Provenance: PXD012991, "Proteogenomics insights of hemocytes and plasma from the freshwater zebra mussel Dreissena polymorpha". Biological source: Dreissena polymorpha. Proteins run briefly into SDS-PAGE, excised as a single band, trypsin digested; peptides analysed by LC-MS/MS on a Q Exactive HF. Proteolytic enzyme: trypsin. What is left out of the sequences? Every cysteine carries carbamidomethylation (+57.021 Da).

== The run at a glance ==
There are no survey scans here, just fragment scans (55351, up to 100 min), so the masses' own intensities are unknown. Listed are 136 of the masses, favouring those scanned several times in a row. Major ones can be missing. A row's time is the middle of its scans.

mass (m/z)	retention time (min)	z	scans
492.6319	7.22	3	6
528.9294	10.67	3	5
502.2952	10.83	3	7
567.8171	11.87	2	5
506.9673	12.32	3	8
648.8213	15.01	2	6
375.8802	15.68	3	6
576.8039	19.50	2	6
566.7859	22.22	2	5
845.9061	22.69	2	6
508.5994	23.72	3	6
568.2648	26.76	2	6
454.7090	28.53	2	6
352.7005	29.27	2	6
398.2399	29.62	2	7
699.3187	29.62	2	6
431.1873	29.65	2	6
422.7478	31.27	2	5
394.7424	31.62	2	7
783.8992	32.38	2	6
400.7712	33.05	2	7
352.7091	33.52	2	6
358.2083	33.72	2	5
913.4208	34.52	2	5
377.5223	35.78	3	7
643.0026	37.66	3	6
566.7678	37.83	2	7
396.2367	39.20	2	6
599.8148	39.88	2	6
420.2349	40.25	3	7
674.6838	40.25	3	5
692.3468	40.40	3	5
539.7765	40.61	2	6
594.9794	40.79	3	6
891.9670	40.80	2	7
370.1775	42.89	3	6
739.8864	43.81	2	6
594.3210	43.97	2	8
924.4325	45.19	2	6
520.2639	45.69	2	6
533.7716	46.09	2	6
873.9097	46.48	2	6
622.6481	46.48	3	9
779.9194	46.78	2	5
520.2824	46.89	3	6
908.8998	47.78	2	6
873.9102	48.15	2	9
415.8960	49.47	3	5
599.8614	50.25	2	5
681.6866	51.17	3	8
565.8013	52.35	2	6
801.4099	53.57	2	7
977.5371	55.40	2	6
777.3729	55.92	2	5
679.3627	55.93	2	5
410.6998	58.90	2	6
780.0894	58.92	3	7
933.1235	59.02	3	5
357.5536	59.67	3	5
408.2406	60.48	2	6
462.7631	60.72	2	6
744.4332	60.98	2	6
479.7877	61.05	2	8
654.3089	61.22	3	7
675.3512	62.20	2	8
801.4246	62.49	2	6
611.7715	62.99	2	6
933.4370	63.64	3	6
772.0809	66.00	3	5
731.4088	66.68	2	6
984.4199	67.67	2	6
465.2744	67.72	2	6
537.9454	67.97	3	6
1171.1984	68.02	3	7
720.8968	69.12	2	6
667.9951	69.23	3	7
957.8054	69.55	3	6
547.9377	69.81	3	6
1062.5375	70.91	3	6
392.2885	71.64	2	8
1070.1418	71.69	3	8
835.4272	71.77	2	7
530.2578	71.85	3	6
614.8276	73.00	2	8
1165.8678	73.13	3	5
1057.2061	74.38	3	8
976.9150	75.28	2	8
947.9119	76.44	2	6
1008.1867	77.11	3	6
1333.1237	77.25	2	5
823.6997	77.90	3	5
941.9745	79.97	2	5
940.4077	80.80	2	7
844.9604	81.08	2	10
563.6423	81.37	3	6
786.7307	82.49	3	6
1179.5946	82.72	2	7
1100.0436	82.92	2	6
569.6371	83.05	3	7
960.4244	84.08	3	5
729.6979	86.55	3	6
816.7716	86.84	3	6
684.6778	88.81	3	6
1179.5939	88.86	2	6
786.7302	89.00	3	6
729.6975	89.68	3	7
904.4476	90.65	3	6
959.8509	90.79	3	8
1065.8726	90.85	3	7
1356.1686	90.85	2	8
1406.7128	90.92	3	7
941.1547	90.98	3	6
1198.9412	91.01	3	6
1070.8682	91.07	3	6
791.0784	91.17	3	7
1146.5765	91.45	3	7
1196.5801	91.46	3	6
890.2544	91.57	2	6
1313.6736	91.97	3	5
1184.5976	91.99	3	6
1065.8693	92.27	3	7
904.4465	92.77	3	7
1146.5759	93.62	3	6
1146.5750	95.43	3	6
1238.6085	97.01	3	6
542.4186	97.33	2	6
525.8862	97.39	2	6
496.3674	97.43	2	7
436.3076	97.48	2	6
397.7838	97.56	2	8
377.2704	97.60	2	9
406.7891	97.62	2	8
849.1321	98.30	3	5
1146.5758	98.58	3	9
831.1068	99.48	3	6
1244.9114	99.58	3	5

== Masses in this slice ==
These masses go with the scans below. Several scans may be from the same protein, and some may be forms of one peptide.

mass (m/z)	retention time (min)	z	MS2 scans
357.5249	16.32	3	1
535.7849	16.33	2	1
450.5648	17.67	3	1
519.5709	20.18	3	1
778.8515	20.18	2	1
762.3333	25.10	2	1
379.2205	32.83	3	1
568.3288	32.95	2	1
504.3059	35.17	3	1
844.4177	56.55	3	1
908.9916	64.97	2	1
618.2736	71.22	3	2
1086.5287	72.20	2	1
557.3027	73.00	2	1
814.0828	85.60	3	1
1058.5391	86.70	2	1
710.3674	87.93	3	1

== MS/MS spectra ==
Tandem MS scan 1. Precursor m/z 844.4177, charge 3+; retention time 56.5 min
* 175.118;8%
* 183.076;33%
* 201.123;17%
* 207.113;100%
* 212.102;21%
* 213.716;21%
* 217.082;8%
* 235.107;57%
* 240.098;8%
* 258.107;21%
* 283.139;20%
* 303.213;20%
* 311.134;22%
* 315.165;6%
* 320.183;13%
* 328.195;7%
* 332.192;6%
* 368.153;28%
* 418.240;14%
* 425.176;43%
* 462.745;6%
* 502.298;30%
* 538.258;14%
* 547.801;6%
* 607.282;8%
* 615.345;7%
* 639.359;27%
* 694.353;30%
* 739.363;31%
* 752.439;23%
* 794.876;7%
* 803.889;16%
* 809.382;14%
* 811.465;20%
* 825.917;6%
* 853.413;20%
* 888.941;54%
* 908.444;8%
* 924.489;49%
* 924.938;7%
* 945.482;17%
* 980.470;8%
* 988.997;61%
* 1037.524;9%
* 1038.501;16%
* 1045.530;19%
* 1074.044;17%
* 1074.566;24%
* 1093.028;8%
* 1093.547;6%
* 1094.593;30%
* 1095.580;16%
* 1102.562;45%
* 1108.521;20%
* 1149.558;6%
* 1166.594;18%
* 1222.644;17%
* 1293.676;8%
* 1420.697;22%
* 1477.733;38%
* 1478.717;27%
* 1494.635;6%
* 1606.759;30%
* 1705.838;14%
Ranked matches: {"SFLDTTTDKNDAGAGIGDLHGINAK": "high, 90%"}
From: Glycosyl hydrolase family 13 catalytic domain-containing protein (DPMN_099351, A0A9D4R7K3)
Assignments: 332.19 = y3, 502.30 = y5, 639.36 = y6, 320.18 = y6²⁺, 752.44 = y7, 924.49 = y9, 462.75 = y9²⁺, 1094.59 = y11, 547.80 = y11²⁺, 1222.64 = y13, 1293.68 = y14, 235.11 = b2, 201.12 = y2-NH3, 315.17 = y3-NH3, 207.11 = a2

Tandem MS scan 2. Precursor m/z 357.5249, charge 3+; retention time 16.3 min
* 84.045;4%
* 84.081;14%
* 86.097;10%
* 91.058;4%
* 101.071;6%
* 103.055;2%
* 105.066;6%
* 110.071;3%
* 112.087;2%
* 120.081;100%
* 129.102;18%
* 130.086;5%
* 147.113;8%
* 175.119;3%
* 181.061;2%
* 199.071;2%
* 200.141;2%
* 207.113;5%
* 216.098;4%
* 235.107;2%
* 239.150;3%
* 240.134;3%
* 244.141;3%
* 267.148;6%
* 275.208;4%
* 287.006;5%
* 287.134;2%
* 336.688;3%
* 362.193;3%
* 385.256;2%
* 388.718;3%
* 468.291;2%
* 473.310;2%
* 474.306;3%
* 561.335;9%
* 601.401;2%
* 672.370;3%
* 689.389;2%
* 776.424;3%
Ranked matches: {"FFSQSAQKK": "very high, 99%"}
From: Large ribosomal subunit protein uL15 (DPMN_008500, A0A9D4RZA9)
Assignments: 147.11 = y1, 275.21 = y2, 474.31 = y4, 561.34 = y5, 689.39 = y6, 776.42 = y7, 388.72 = y7²⁺, 129.10 = y1-H2O, 130.09 = y1-NH3, 385.26 = y3-H2O, 672.37 = y6-NH3, 336.69 = y6-NH3²⁺, 267.15 = a2, 207.11 = internal-FS-CO, 216.10 = internal-SQ, 235.11 = internal-FS, 287.13 = internal-QSA, 84.05 = immonium Q-NH3, 84.08 = immonium K-NH3, 101.07 = immonium Q, 120.08 = immonium F

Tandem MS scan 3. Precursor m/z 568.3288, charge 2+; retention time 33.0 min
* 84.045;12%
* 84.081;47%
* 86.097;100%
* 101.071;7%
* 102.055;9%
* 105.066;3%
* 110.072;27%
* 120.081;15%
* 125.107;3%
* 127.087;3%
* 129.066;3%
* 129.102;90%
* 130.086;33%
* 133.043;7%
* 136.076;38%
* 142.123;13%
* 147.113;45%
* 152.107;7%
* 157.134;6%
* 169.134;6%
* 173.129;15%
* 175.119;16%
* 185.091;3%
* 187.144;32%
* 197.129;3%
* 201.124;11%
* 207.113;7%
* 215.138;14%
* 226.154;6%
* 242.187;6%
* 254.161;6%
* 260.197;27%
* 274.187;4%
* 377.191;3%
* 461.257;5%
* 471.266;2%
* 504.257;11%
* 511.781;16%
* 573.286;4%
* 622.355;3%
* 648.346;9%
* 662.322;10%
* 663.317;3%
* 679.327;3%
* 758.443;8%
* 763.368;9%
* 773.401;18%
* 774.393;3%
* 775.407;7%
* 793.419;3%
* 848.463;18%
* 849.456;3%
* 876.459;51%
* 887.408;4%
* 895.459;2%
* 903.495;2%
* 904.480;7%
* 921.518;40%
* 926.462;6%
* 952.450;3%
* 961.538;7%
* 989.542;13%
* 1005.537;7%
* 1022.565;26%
Ranked matches: {"LTYNRVELK": "very high, 99%"}
From: Large ribosomal subunit protein eL28 (DPMN_154082, A0A9D4J8T0)
Assignments: 147.11 = y1, 260.20 = y2, 758.44 = y6, 921.52 = y7, 461.26 = y7²⁺, 1022.57 = y8, 511.78 = y8²⁺, 215.14 = b2, 648.35 = b5, 876.46 = b7, 989.54 = b8, 129.10 = y1-H2O, 130.09 = y1-NH3, 242.19 = y2-H2O, 903.50 = y7-H2O, 904.48 = y7-NH3, 1005.54 = y8-NH3, 197.13 = b2-H2O, 187.14 = a2, 848.46 = a7, 84.05 = immonium E-H2O, 84.08 = immonium K-NH3, 86.10 = immonium L/I, 102.06 = immonium E, 136.08 = immonium Y

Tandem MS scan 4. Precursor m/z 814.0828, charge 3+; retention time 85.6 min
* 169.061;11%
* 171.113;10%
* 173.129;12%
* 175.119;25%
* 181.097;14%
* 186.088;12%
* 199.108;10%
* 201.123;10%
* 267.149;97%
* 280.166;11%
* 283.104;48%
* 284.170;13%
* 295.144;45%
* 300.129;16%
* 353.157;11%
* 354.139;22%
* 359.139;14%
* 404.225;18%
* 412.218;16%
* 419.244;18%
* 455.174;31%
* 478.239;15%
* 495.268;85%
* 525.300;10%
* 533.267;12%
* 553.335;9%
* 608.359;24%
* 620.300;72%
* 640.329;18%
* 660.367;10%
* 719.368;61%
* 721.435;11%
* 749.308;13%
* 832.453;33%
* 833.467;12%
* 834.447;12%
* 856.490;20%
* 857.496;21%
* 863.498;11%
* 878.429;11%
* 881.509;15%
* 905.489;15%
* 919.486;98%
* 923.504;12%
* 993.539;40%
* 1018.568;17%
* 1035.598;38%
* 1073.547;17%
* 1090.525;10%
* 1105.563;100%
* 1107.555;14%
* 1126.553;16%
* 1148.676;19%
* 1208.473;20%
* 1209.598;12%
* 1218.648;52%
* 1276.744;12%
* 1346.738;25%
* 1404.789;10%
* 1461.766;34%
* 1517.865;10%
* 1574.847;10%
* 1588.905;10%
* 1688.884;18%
Ranked matches: {"FFCPTVNLDKLWSLVSEQTR": "very high, 99%"}
From: Large ribosomal subunit protein uL15 (DPMN_008500, A0A9D4RZA9)
Assignments: 175.12 = y1, 404.23 = y3, 533.27 = y4, 620.30 = y5, 719.37 = y6, 832.45 = y7, 919.49 = y8, 1105.56 = y9, 1218.65 = y10, 1346.74 = y11, 1461.77 = y12, 1574.85 = y13, 1688.88 = y14, 993.54 = y17²⁺, 1073.55 = y18²⁺, 295.14 = b2, 455.17 = b3, 267.15 = a2, 171.11 = internal-PT-CO, 173.13 = internal-TV-CO, 181.10 = internal-PT-H2O, 199.11 = internal-PT, 201.12 = internal-TV, 359.14 = internal-CPT, 412.22 = internal-PTVN, 525.30 = internal-PTVNL, 640.33 = internal-PTVNLD

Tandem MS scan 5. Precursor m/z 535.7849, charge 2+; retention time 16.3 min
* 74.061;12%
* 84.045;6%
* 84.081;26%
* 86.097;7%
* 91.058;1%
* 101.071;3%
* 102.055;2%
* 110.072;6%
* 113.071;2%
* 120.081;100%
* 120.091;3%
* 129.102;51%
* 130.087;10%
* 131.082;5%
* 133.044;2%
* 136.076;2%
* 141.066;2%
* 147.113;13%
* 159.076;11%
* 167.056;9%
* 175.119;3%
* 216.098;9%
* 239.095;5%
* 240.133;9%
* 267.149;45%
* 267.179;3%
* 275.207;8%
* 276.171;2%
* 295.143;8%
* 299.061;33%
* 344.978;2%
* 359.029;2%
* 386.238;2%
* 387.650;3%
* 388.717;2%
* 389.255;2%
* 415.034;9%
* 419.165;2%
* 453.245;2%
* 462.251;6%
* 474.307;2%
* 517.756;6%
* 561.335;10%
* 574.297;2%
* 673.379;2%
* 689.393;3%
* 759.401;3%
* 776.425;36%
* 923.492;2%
Same neutral mass as scan 2, at another charge and at about the same time. Recurring here: scan 2's y1, y2, y4, y5, y6, y7 and y7²⁺.
Ranked matches: {"FFSQSAQKK": "very high, 99%"}
From: Large ribosomal subunit protein uL15 (DPMN_008500, A0A9D4RZA9)
Assignments: 147.11 = y1, 275.21 = y2, 474.31 = y4, 561.34 = y5, 689.39 = y6, 776.43 = y7, 388.72 = y7²⁺, 923.49 = y8, 462.25 = y8²⁺, 295.14 = b2, 129.10 = y1-H2O, 130.09 = y1-NH3, 386.24 = y3-NH3, 759.40 = y7-NH3, 453.25 = y8-H2O²⁺, 267.15 = a2, 131.08 = internal-SA-CO, 141.07 = internal-SA-H2O, 159.08 = internal-SA, 216.10 = internal-SQ, 84.05 = immonium Q-NH3, 84.08 = immonium K-NH3, 101.07 = immonium Q, 120.08 = immonium F

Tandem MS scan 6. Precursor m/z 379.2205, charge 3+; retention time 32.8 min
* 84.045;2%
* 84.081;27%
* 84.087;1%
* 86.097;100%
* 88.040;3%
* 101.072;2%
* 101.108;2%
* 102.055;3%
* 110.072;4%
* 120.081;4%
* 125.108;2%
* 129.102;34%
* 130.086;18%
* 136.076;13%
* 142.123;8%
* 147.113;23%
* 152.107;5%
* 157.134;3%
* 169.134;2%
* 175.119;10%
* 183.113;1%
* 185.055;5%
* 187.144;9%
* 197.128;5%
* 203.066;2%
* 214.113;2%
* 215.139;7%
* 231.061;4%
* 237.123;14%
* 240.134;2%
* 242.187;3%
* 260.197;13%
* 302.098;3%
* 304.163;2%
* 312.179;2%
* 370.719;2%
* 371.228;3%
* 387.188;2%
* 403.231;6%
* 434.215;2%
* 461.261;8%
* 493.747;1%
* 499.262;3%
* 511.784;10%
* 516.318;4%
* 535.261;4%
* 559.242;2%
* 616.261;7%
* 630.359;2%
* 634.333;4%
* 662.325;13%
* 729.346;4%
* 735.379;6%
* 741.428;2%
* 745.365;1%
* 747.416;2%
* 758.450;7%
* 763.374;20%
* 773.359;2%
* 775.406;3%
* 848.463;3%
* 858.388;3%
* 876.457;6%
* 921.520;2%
Same neutral mass as scan 3, at another charge and at about the same time. Shared peaks include scan 3's b2, b7, y1, y2, y6, y7, y7²⁺ and y8²⁺.
Ranked matches: {"LTYNRVELK": "very high, 99%"}
From: Large ribosomal subunit protein eL28 (DPMN_154082, A0A9D4J8T0)
Assignments: 147.11 = y1, 260.20 = y2, 758.45 = y6, 921.52 = y7, 461.26 = y7²⁺, 511.78 = y8²⁺, 215.14 = b2, 747.42 = b6, 876.46 = b7, 129.10 = y1-H2O, 130.09 = y1-NH3, 242.19 = y2-H2O, 371.23 = y3-H2O, 741.43 = y6-NH3, 197.13 = b2-H2O, 187.14 = a2, 848.46 = a7, 434.22 = internal-YNR, 499.26 = internal-NRVE, 535.26 = internal-TYNR, 84.05 = immonium E-H2O, 84.08 = immonium K-NH3, 86.10 = immonium L/I, 101.11 = immonium K, 102.06 = immonium E, 136.08 = immonium Y

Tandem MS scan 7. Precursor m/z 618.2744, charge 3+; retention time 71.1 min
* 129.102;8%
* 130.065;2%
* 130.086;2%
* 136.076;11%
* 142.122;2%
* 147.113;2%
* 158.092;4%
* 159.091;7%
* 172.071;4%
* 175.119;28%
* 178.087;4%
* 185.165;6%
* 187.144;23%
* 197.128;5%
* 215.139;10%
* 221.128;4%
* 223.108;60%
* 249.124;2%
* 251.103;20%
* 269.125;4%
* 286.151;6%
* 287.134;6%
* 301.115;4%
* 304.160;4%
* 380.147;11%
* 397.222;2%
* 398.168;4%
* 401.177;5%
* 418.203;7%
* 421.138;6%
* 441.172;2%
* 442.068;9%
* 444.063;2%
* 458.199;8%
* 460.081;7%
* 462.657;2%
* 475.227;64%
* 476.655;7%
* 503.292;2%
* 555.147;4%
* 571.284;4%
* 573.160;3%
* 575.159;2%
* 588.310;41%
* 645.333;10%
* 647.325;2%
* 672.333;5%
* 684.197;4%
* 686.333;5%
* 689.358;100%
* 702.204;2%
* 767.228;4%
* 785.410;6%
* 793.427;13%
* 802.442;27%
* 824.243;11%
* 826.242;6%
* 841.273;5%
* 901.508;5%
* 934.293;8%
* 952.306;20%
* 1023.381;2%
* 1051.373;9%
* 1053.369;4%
Ranked matches: no peptide assigned

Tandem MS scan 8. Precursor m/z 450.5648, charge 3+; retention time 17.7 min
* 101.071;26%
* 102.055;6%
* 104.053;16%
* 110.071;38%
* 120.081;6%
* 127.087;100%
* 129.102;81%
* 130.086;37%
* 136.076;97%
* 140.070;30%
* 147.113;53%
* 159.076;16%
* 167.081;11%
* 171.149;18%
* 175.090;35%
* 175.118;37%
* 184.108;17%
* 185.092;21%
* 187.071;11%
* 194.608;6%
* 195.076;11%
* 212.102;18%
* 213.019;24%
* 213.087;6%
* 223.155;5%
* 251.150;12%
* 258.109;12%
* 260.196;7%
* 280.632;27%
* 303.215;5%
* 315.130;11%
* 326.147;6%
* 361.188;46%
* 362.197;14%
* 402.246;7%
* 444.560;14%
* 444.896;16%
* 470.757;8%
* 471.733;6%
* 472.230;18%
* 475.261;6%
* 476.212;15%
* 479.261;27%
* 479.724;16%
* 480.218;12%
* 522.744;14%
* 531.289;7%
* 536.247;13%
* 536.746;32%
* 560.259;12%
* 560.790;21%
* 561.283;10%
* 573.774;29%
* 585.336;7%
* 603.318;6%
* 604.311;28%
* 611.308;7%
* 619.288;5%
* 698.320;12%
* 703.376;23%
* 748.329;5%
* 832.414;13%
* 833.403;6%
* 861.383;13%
Ranked matches: {"QTYSREPNNLK": "very high, 98%"}
From: Large ribosomal subunit protein eL28 (DPMN_154082, A0A9D4J8T0)
Assignments: 147.11 = y1, 260.20 = y2, 585.34 = y5, 479.26 = y8²⁺, 560.79 = y9²⁺, 611.31 = y10²⁺, 480.22 = b4, 129.10 = y1-H2O, 130.09 = y1-NH3, 212.10 = b2-H2O, 213.09 = b2-NH3, 619.29 = b5-NH3, 748.33 = b6-NH3, 479.72 = b8-H2O²⁺, 536.75 = b9-H2O²⁺, 101.07 = a1, 444.56 = precursor-H2O³⁺, 444.90 = precursor-NH3³⁺, 326.15 = internal-PNN, 536.25 = internal-YSRE, 102.06 = immonium E, 136.08 = immonium Y

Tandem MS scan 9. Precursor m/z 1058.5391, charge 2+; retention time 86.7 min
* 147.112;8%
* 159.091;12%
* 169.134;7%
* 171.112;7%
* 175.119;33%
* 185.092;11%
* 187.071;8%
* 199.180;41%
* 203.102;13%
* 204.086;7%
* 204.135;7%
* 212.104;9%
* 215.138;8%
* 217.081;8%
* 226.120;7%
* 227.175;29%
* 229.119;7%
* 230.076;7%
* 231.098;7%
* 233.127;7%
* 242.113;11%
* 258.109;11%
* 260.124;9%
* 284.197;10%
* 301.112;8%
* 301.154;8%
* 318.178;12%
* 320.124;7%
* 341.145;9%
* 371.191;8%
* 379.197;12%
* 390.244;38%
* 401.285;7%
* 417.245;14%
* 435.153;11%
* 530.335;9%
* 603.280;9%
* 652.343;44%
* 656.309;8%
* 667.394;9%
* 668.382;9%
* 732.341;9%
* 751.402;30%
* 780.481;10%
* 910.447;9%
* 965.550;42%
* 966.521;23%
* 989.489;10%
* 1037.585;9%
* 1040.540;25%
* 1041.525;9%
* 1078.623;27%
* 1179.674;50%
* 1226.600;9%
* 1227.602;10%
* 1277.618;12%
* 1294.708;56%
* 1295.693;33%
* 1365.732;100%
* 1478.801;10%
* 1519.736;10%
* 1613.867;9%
Ranked matches: {"TTGFDDIADTLTLVFDSKR via the M+1 peak": "very high, 99%"}
From: Glycosyl hydrolase family 13 catalytic domain-containing protein (DPMN_099351, A0A9D4R7K3)
Assignments: 175.12 = y1, 390.24 = y3, 652.34 = y5, 751.40 = y6, 965.55 = y8, 1078.62 = y9, 1179.67 = y10, 1294.71 = y11, 1365.73 = y12, 1478.80 = y13, 203.10 = b2, 260.12 = b3, 185.09 = b2-H2O, 242.11 = b3-H2O, 187.07 = internal-AD, 215.14 = internal-TL, 217.08 = internal-DT, 229.12 = internal-DI, 320.12 = internal-GFD, 435.15 = internal-GFDD

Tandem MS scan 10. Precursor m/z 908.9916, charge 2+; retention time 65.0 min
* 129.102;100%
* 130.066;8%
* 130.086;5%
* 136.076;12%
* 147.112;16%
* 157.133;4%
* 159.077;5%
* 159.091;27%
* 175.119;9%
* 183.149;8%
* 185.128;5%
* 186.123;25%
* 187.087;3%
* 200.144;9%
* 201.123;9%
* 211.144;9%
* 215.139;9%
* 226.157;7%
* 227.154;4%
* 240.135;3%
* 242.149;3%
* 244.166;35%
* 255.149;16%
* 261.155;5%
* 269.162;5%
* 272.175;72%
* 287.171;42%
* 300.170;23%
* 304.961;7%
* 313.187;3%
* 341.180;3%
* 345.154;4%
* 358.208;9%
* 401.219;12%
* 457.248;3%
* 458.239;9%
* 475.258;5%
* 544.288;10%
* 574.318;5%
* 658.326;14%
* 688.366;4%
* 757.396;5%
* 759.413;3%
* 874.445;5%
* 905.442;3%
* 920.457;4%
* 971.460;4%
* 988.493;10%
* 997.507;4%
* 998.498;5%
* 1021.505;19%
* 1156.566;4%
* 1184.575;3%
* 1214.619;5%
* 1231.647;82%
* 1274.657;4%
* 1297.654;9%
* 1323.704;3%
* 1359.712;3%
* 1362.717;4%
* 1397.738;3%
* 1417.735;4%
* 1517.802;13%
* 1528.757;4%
Ranked matches: {"WITGKPLTYVNWNPK": "very high, 99%"}
From: C-type lectin domain-containing protein (DPMN_159138, A0A9D4IMM0)
Assignments: 147.11 = y1, 244.17 = y2, 358.21 = y3, 544.29 = y4, 658.33 = y5, 757.40 = y6, 920.46 = y7, 1021.51 = y8, 1231.65 = y10, 1517.80 = y13, 759.41 = y13²⁺, 300.17 = b2, 401.22 = b3, 458.24 = b4, 129.10 = y1-H2O, 130.09 = y1-NH3, 226.16 = y2-H2O, 341.18 = y3-NH3, 1214.62 = y10-NH3, 272.18 = a2, 159.08 = internal-TG, 183.15 = internal-PL-CO, 186.12 = internal-GK, 211.14 = internal-PL, 215.14 = internal-IT, 269.16 = internal-TGK-H2O, 287.17 = internal-TGK, 475.26 = internal-PLTY, 574.32 = internal-PLTYV, 688.37 = internal-PLTYVN, 136.08 = immonium Y, 159.09 = immonium W

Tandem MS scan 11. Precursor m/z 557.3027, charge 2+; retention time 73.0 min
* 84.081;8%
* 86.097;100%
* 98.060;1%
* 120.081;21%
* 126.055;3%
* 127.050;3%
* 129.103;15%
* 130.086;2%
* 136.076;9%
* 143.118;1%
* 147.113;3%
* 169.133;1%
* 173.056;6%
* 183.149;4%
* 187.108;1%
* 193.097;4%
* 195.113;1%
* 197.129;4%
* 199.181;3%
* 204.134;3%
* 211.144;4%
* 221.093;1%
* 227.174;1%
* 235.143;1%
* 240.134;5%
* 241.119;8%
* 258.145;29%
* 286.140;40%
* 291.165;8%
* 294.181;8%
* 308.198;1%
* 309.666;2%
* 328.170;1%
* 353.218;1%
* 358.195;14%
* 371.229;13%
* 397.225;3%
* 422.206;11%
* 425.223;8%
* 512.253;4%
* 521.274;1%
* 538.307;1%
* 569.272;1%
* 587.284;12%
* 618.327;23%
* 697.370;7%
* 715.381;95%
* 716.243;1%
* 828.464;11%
Ranked matches: {"DGLLPPVMSGK": "low, 50%", "DGILPPVMSGK": "low, 50%"}
From: Uncharacterized protein (DPMN_176425, A0A9D4E6W1)
Assignments (best match): 147.11 = y1, 204.13 = y2, 291.17 = y3, 422.21 = y4, 521.27 = y5, 618.33 = y6, 309.67 = y6²⁺, 715.38 = y7, 358.20 = y7²⁺, 828.46 = y8, 173.06 = b2, 286.14 = b3, 129.10 = y1-H2O, 130.09 = y1-NH3, 187.11 = y2-NH3, 697.37 = y7-H2O, 258.15 = a3, 169.13 = internal-PV-CO, 183.15 = internal-LP-CO, 195.11 = internal-PP, 197.13 = internal-PV, 199.18 = internal-LL-CO, 211.14 = internal-LP, 227.17 = internal-LL, 294.18 = internal-PPV, 308.20 = internal-LPP, 328.17 = internal-PVM, 425.22 = internal-PPVM, 512.25 = internal-PPVMS, 569.27 = internal-PPVMSG, 84.08 = immonium K-NH3, 86.10 = immonium L/I

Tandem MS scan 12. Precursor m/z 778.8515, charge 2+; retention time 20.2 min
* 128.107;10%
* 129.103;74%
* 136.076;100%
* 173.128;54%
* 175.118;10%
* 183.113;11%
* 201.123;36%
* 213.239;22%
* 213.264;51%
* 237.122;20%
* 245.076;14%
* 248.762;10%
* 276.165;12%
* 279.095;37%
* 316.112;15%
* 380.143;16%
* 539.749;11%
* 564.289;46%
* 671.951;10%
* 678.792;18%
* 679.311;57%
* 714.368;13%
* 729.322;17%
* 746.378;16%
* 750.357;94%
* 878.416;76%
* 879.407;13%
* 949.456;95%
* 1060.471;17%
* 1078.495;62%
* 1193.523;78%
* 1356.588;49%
Ranked matches: {"VTYDEAQADCKTR": "very high, 99%"}
From: C-type lectin domain-containing protein (DPMN_159138, A0A9D4IMM0)
Assignments: 175.12 = y1, 276.17 = y2, 564.29 = y4, 679.31 = y5, 750.36 = y6, 878.42 = y7, 949.46 = y8, 1078.50 = y9, 539.75 = y9²⁺, 1193.52 = y10, 1356.59 = y11, 678.79 = y11²⁺, 729.32 = y12²⁺, 201.12 = b2, 1060.47 = y9-H2O, 183.11 = b2-H2O, 173.13 = a2, 245.08 = internal-DE, 279.10 = internal-YD, 316.11 = internal-DEA, 380.14 = internal-TYD, 136.08 = immonium Y

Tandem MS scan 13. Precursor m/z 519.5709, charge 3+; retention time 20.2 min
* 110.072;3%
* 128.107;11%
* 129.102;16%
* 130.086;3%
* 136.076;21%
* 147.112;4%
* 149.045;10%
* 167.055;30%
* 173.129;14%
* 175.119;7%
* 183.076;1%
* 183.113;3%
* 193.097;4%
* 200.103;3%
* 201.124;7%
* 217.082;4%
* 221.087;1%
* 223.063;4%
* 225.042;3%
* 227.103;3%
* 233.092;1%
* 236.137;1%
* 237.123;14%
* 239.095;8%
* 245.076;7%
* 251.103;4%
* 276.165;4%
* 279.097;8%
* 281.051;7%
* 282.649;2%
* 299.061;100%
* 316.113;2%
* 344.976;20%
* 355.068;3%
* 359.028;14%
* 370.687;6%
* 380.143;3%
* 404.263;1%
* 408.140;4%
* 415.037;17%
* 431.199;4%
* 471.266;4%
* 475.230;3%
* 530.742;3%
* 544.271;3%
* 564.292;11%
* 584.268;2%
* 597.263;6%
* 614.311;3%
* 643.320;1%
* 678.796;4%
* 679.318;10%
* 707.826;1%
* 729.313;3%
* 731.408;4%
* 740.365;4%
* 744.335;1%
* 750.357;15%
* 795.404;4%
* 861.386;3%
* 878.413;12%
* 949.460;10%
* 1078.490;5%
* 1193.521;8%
Same neutral mass as scan 12, in a different charge state and at about the same time. Shared peaks include that scan's y5, y6, y7, y8, y9, y10, y11²⁺ and y12²⁺.
Ranked matches: {"VTYDEAQADCKTR": "very high, 99%"}
From: C-type lectin domain-containing protein (DPMN_159138, A0A9D4IMM0)
Assignments: 175.12 = y1, 276.17 = y2, 404.26 = y3, 564.29 = y4, 282.65 = y4²⁺, 679.32 = y5, 750.36 = y6, 878.41 = y7, 949.46 = y8, 475.23 = y8²⁺, 1078.49 = y9, 1193.52 = y10, 597.26 = y10²⁺, 678.80 = y11²⁺, 729.31 = y12²⁺, 201.12 = b2, 861.39 = y7-NH3, 431.20 = y7-NH3²⁺, 530.74 = y9-H2O²⁺, 183.11 = b2-H2O, 173.13 = a2, 316.11 = internal-DEA, 380.14 = internal-TYD, 408.14 = internal-YDE, 136.08 = immonium Y

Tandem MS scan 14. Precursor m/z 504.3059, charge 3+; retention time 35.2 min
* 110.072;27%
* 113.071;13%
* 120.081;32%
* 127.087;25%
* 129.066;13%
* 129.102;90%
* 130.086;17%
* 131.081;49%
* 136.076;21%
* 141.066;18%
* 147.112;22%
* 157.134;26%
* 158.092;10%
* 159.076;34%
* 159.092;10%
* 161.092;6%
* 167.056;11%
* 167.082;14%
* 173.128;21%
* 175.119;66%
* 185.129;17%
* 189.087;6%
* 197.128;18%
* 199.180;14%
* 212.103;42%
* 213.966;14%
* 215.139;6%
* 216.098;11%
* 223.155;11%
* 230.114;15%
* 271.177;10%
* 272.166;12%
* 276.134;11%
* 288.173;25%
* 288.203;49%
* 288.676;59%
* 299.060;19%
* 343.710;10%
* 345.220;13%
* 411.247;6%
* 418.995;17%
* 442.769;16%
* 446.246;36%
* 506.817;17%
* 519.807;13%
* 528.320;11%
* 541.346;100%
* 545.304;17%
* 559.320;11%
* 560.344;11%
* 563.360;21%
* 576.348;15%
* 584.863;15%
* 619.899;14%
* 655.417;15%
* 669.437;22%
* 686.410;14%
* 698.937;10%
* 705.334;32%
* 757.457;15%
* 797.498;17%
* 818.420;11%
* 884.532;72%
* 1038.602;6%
Ranked matches: {"ASALLK[+43.0058]SQKPVAVR": "high, 90%"}
From: Large ribosomal subunit protein eL28 (DPMN_154082, A0A9D4J8T0)
Assignments: 175.12 = y1, 345.22 = y3, 541.35 = y5, 271.18 = y5²⁺, 669.44 = y6, 797.50 = y7, 884.53 = y8, 442.77 = y8²⁺, 528.32 = y9²⁺, 584.86 = y10²⁺, 159.08 = b2, 230.11 = b3, 158.09 = y1-NH3, 1038.60 = y9-NH3, 519.81 = y9-NH3²⁺, 576.35 = y10-NH3²⁺, 141.07 = b2-H2O, 212.10 = b3-H2O, 131.08 = a2

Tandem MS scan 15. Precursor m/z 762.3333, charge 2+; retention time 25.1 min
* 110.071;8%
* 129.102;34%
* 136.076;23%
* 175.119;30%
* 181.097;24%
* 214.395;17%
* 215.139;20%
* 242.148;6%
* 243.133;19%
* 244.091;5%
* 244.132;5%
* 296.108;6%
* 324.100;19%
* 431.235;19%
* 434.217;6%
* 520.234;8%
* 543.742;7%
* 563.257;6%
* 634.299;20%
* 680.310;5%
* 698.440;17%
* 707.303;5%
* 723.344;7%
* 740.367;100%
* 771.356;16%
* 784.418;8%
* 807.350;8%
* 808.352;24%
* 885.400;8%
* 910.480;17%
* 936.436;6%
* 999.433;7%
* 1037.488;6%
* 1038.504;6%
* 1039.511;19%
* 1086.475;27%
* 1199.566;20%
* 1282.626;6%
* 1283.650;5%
Ranked matches: {"YCLSNNHAECVR via the M+1 peak": "very high, 99%"}
From: Ion transport domain-containing protein (DPMN_183522, A0A9D4DJ49)
Assignments: 175.12 = y1, 434.22 = y3, 563.26 = y4, 634.30 = y5, 771.36 = y6, 885.40 = y7, 999.43 = y8, 1086.48 = y9, 543.74 = y9²⁺, 1199.57 = y10, 324.10 = b2, 296.11 = a2, 110.07 = immonium H, 136.08 = immonium Y

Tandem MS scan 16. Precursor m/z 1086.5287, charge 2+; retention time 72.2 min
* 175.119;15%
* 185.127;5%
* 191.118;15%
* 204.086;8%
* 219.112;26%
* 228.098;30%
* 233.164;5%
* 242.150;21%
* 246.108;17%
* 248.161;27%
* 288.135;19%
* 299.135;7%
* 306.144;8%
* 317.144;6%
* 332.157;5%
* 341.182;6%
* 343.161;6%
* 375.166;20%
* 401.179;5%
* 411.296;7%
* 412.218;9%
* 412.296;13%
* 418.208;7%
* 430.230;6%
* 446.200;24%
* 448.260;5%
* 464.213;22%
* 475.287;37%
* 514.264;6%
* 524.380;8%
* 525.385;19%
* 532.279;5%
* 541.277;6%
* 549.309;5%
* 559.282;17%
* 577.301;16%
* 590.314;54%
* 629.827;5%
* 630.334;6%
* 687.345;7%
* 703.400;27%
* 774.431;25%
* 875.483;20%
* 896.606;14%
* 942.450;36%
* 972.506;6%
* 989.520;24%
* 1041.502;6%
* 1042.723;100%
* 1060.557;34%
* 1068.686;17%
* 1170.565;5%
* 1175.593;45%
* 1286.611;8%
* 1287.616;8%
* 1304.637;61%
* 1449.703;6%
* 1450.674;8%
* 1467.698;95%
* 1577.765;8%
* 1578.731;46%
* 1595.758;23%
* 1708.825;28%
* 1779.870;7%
Ranked matches: {"FASSALQYEDANTAIDNLTK": "very high, 99%"}
From: Uncharacterized protein (DPMN_046091, A0A9D4D772)
Assignments: 248.16 = y2, 475.29 = y4, 590.31 = y5, 703.40 = y6, 774.43 = y7, 875.48 = y8, 989.52 = y9, 1060.56 = y10, 1175.59 = y11, 1304.64 = y12, 1467.70 = y13, 1595.76 = y14, 1708.83 = y15, 1779.87 = y16, 219.11 = b2, 306.14 = b3, 464.21 = b5, 577.30 = b6, 972.51 = y9-NH3, 1286.61 = y12-H2O, 1287.62 = y12-NH3, 1449.70 = y13-H2O, 1450.67 = y13-NH3, 1577.77 = y14-H2O, 1578.73 = y14-NH3, 288.14 = b3-H2O, 375.17 = b4-H2O, 446.20 = b5-H2O, 559.28 = b6-H2O, 687.35 = b7-H2O, 191.12 = a2, 185.13 = internal-AL, 228.10 = internal-ASS-H2O, 242.15 = internal-LQ, 246.11 = internal-ASS, 317.14 = internal-ASSA, 343.16 = internal-IDN

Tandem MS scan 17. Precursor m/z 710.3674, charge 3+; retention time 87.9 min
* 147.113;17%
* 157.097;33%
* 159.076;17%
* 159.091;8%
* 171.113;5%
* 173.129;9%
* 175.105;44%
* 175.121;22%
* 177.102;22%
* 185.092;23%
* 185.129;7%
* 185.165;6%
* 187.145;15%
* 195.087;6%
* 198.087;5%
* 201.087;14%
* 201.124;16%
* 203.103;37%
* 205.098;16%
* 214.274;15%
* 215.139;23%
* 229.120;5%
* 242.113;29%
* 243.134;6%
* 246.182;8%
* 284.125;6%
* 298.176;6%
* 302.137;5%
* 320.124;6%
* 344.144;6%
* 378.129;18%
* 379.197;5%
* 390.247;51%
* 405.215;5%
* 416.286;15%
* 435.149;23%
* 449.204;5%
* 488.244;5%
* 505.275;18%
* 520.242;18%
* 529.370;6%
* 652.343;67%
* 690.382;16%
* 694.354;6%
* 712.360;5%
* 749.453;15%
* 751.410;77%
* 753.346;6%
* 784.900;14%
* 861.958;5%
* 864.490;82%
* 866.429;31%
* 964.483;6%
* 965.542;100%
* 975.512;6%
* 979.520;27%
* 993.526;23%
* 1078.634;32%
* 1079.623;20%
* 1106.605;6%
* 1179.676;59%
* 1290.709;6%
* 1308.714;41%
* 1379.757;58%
Ranked matches: unassigned

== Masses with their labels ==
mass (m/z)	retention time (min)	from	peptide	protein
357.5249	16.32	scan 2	FFSQSAQKK	Large ribosomal subunit protein uL15 (A0A9D4RZA9)
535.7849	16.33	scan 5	FFSQSAQKK	Large ribosomal subunit protein uL15 (A0A9D4RZA9)
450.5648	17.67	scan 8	QTYSREPNNLK	Large ribosomal subunit protein eL28 (A0A9D4J8T0)
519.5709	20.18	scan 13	VTYDEAQADCKTR	C-type lectin domain-containing protein (A0A9D4IMM0)
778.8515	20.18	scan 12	VTYDEAQADCKTR	C-type lectin domain-containing protein (A0A9D4IMM0)
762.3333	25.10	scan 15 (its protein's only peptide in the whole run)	YCLSNNHAECVR via the M+1 peak	Ion transport domain-containing protein (A0A9D4DJ49) (rests on one peptide)
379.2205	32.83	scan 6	LTYNRVELK	Large ribosomal subunit protein eL28 (A0A9D4J8T0)
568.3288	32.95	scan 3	LTYNRVELK	Large ribosomal subunit protein eL28 (A0A9D4J8T0)
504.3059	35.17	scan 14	ASALLK[+43.0058]SQKPVAVR	Large ribosomal subunit protein eL28 (A0A9D4J8T0)
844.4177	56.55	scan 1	SFLDTTTDKNDAGAGIGDLHGINAK	Glycosyl hydrolase family 13 catalytic domain-containing protein (A0A9D4R7K3)
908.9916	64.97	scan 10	WITGKPLTYVNWNPK	C-type lectin domain-containing protein (A0A9D4IMM0)
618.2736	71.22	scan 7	no label	-
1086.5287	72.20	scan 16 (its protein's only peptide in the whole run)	FASSALQYEDANTAIDNLTK	Uncharacterized protein (A0A9D4D772) (rests on one peptide)
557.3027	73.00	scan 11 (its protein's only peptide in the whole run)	DGLLPPVMSGK (I or L uncertain)	Uncharacterized protein (A0A9D4E6W1) (rests on one peptide)
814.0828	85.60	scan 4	FFCPTVNLDKLWSLVSEQTR	Large ribosomal subunit protein uL15 (A0A9D4RZA9)
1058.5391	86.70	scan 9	TTGFDDIADTLTLVFDSKR via the M+1 peak	Glycosyl hydrolase family 13 catalytic domain-containing protein (A0A9D4R7K3)
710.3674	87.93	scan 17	no label	-

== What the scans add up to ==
- Scans 1 and 9: 2 peptides of Glycosyl hydrolase family 13 catalytic domain-containing protein (DPMN_099351, A0A9D4R7K3). These scans cover residues 121-145 and 579-597 of its 624 residues.
- Scans 2, 4 and 5: 2 peptides of Large ribosomal subunit protein uL15 (DPMN_008500, A0A9D4RZA9). These scans cover residues 68-87 and 127-135 of its 147 residues.
- Scans 3, 6, 8 and 14: 3 peptides of Large ribosomal subunit protein eL28 (DPMN_154082, A0A9D4J8T0). These scans cover residues 25-35, 77-85 and 116-129 of its 137 residues.
- Scans 10, 12 and 13: 2 peptides of C-type lectin domain-containing protein (DPMN_159138, A0A9D4IMM0). These scans cover residues 53-65 and 107-121 of its 187 residues.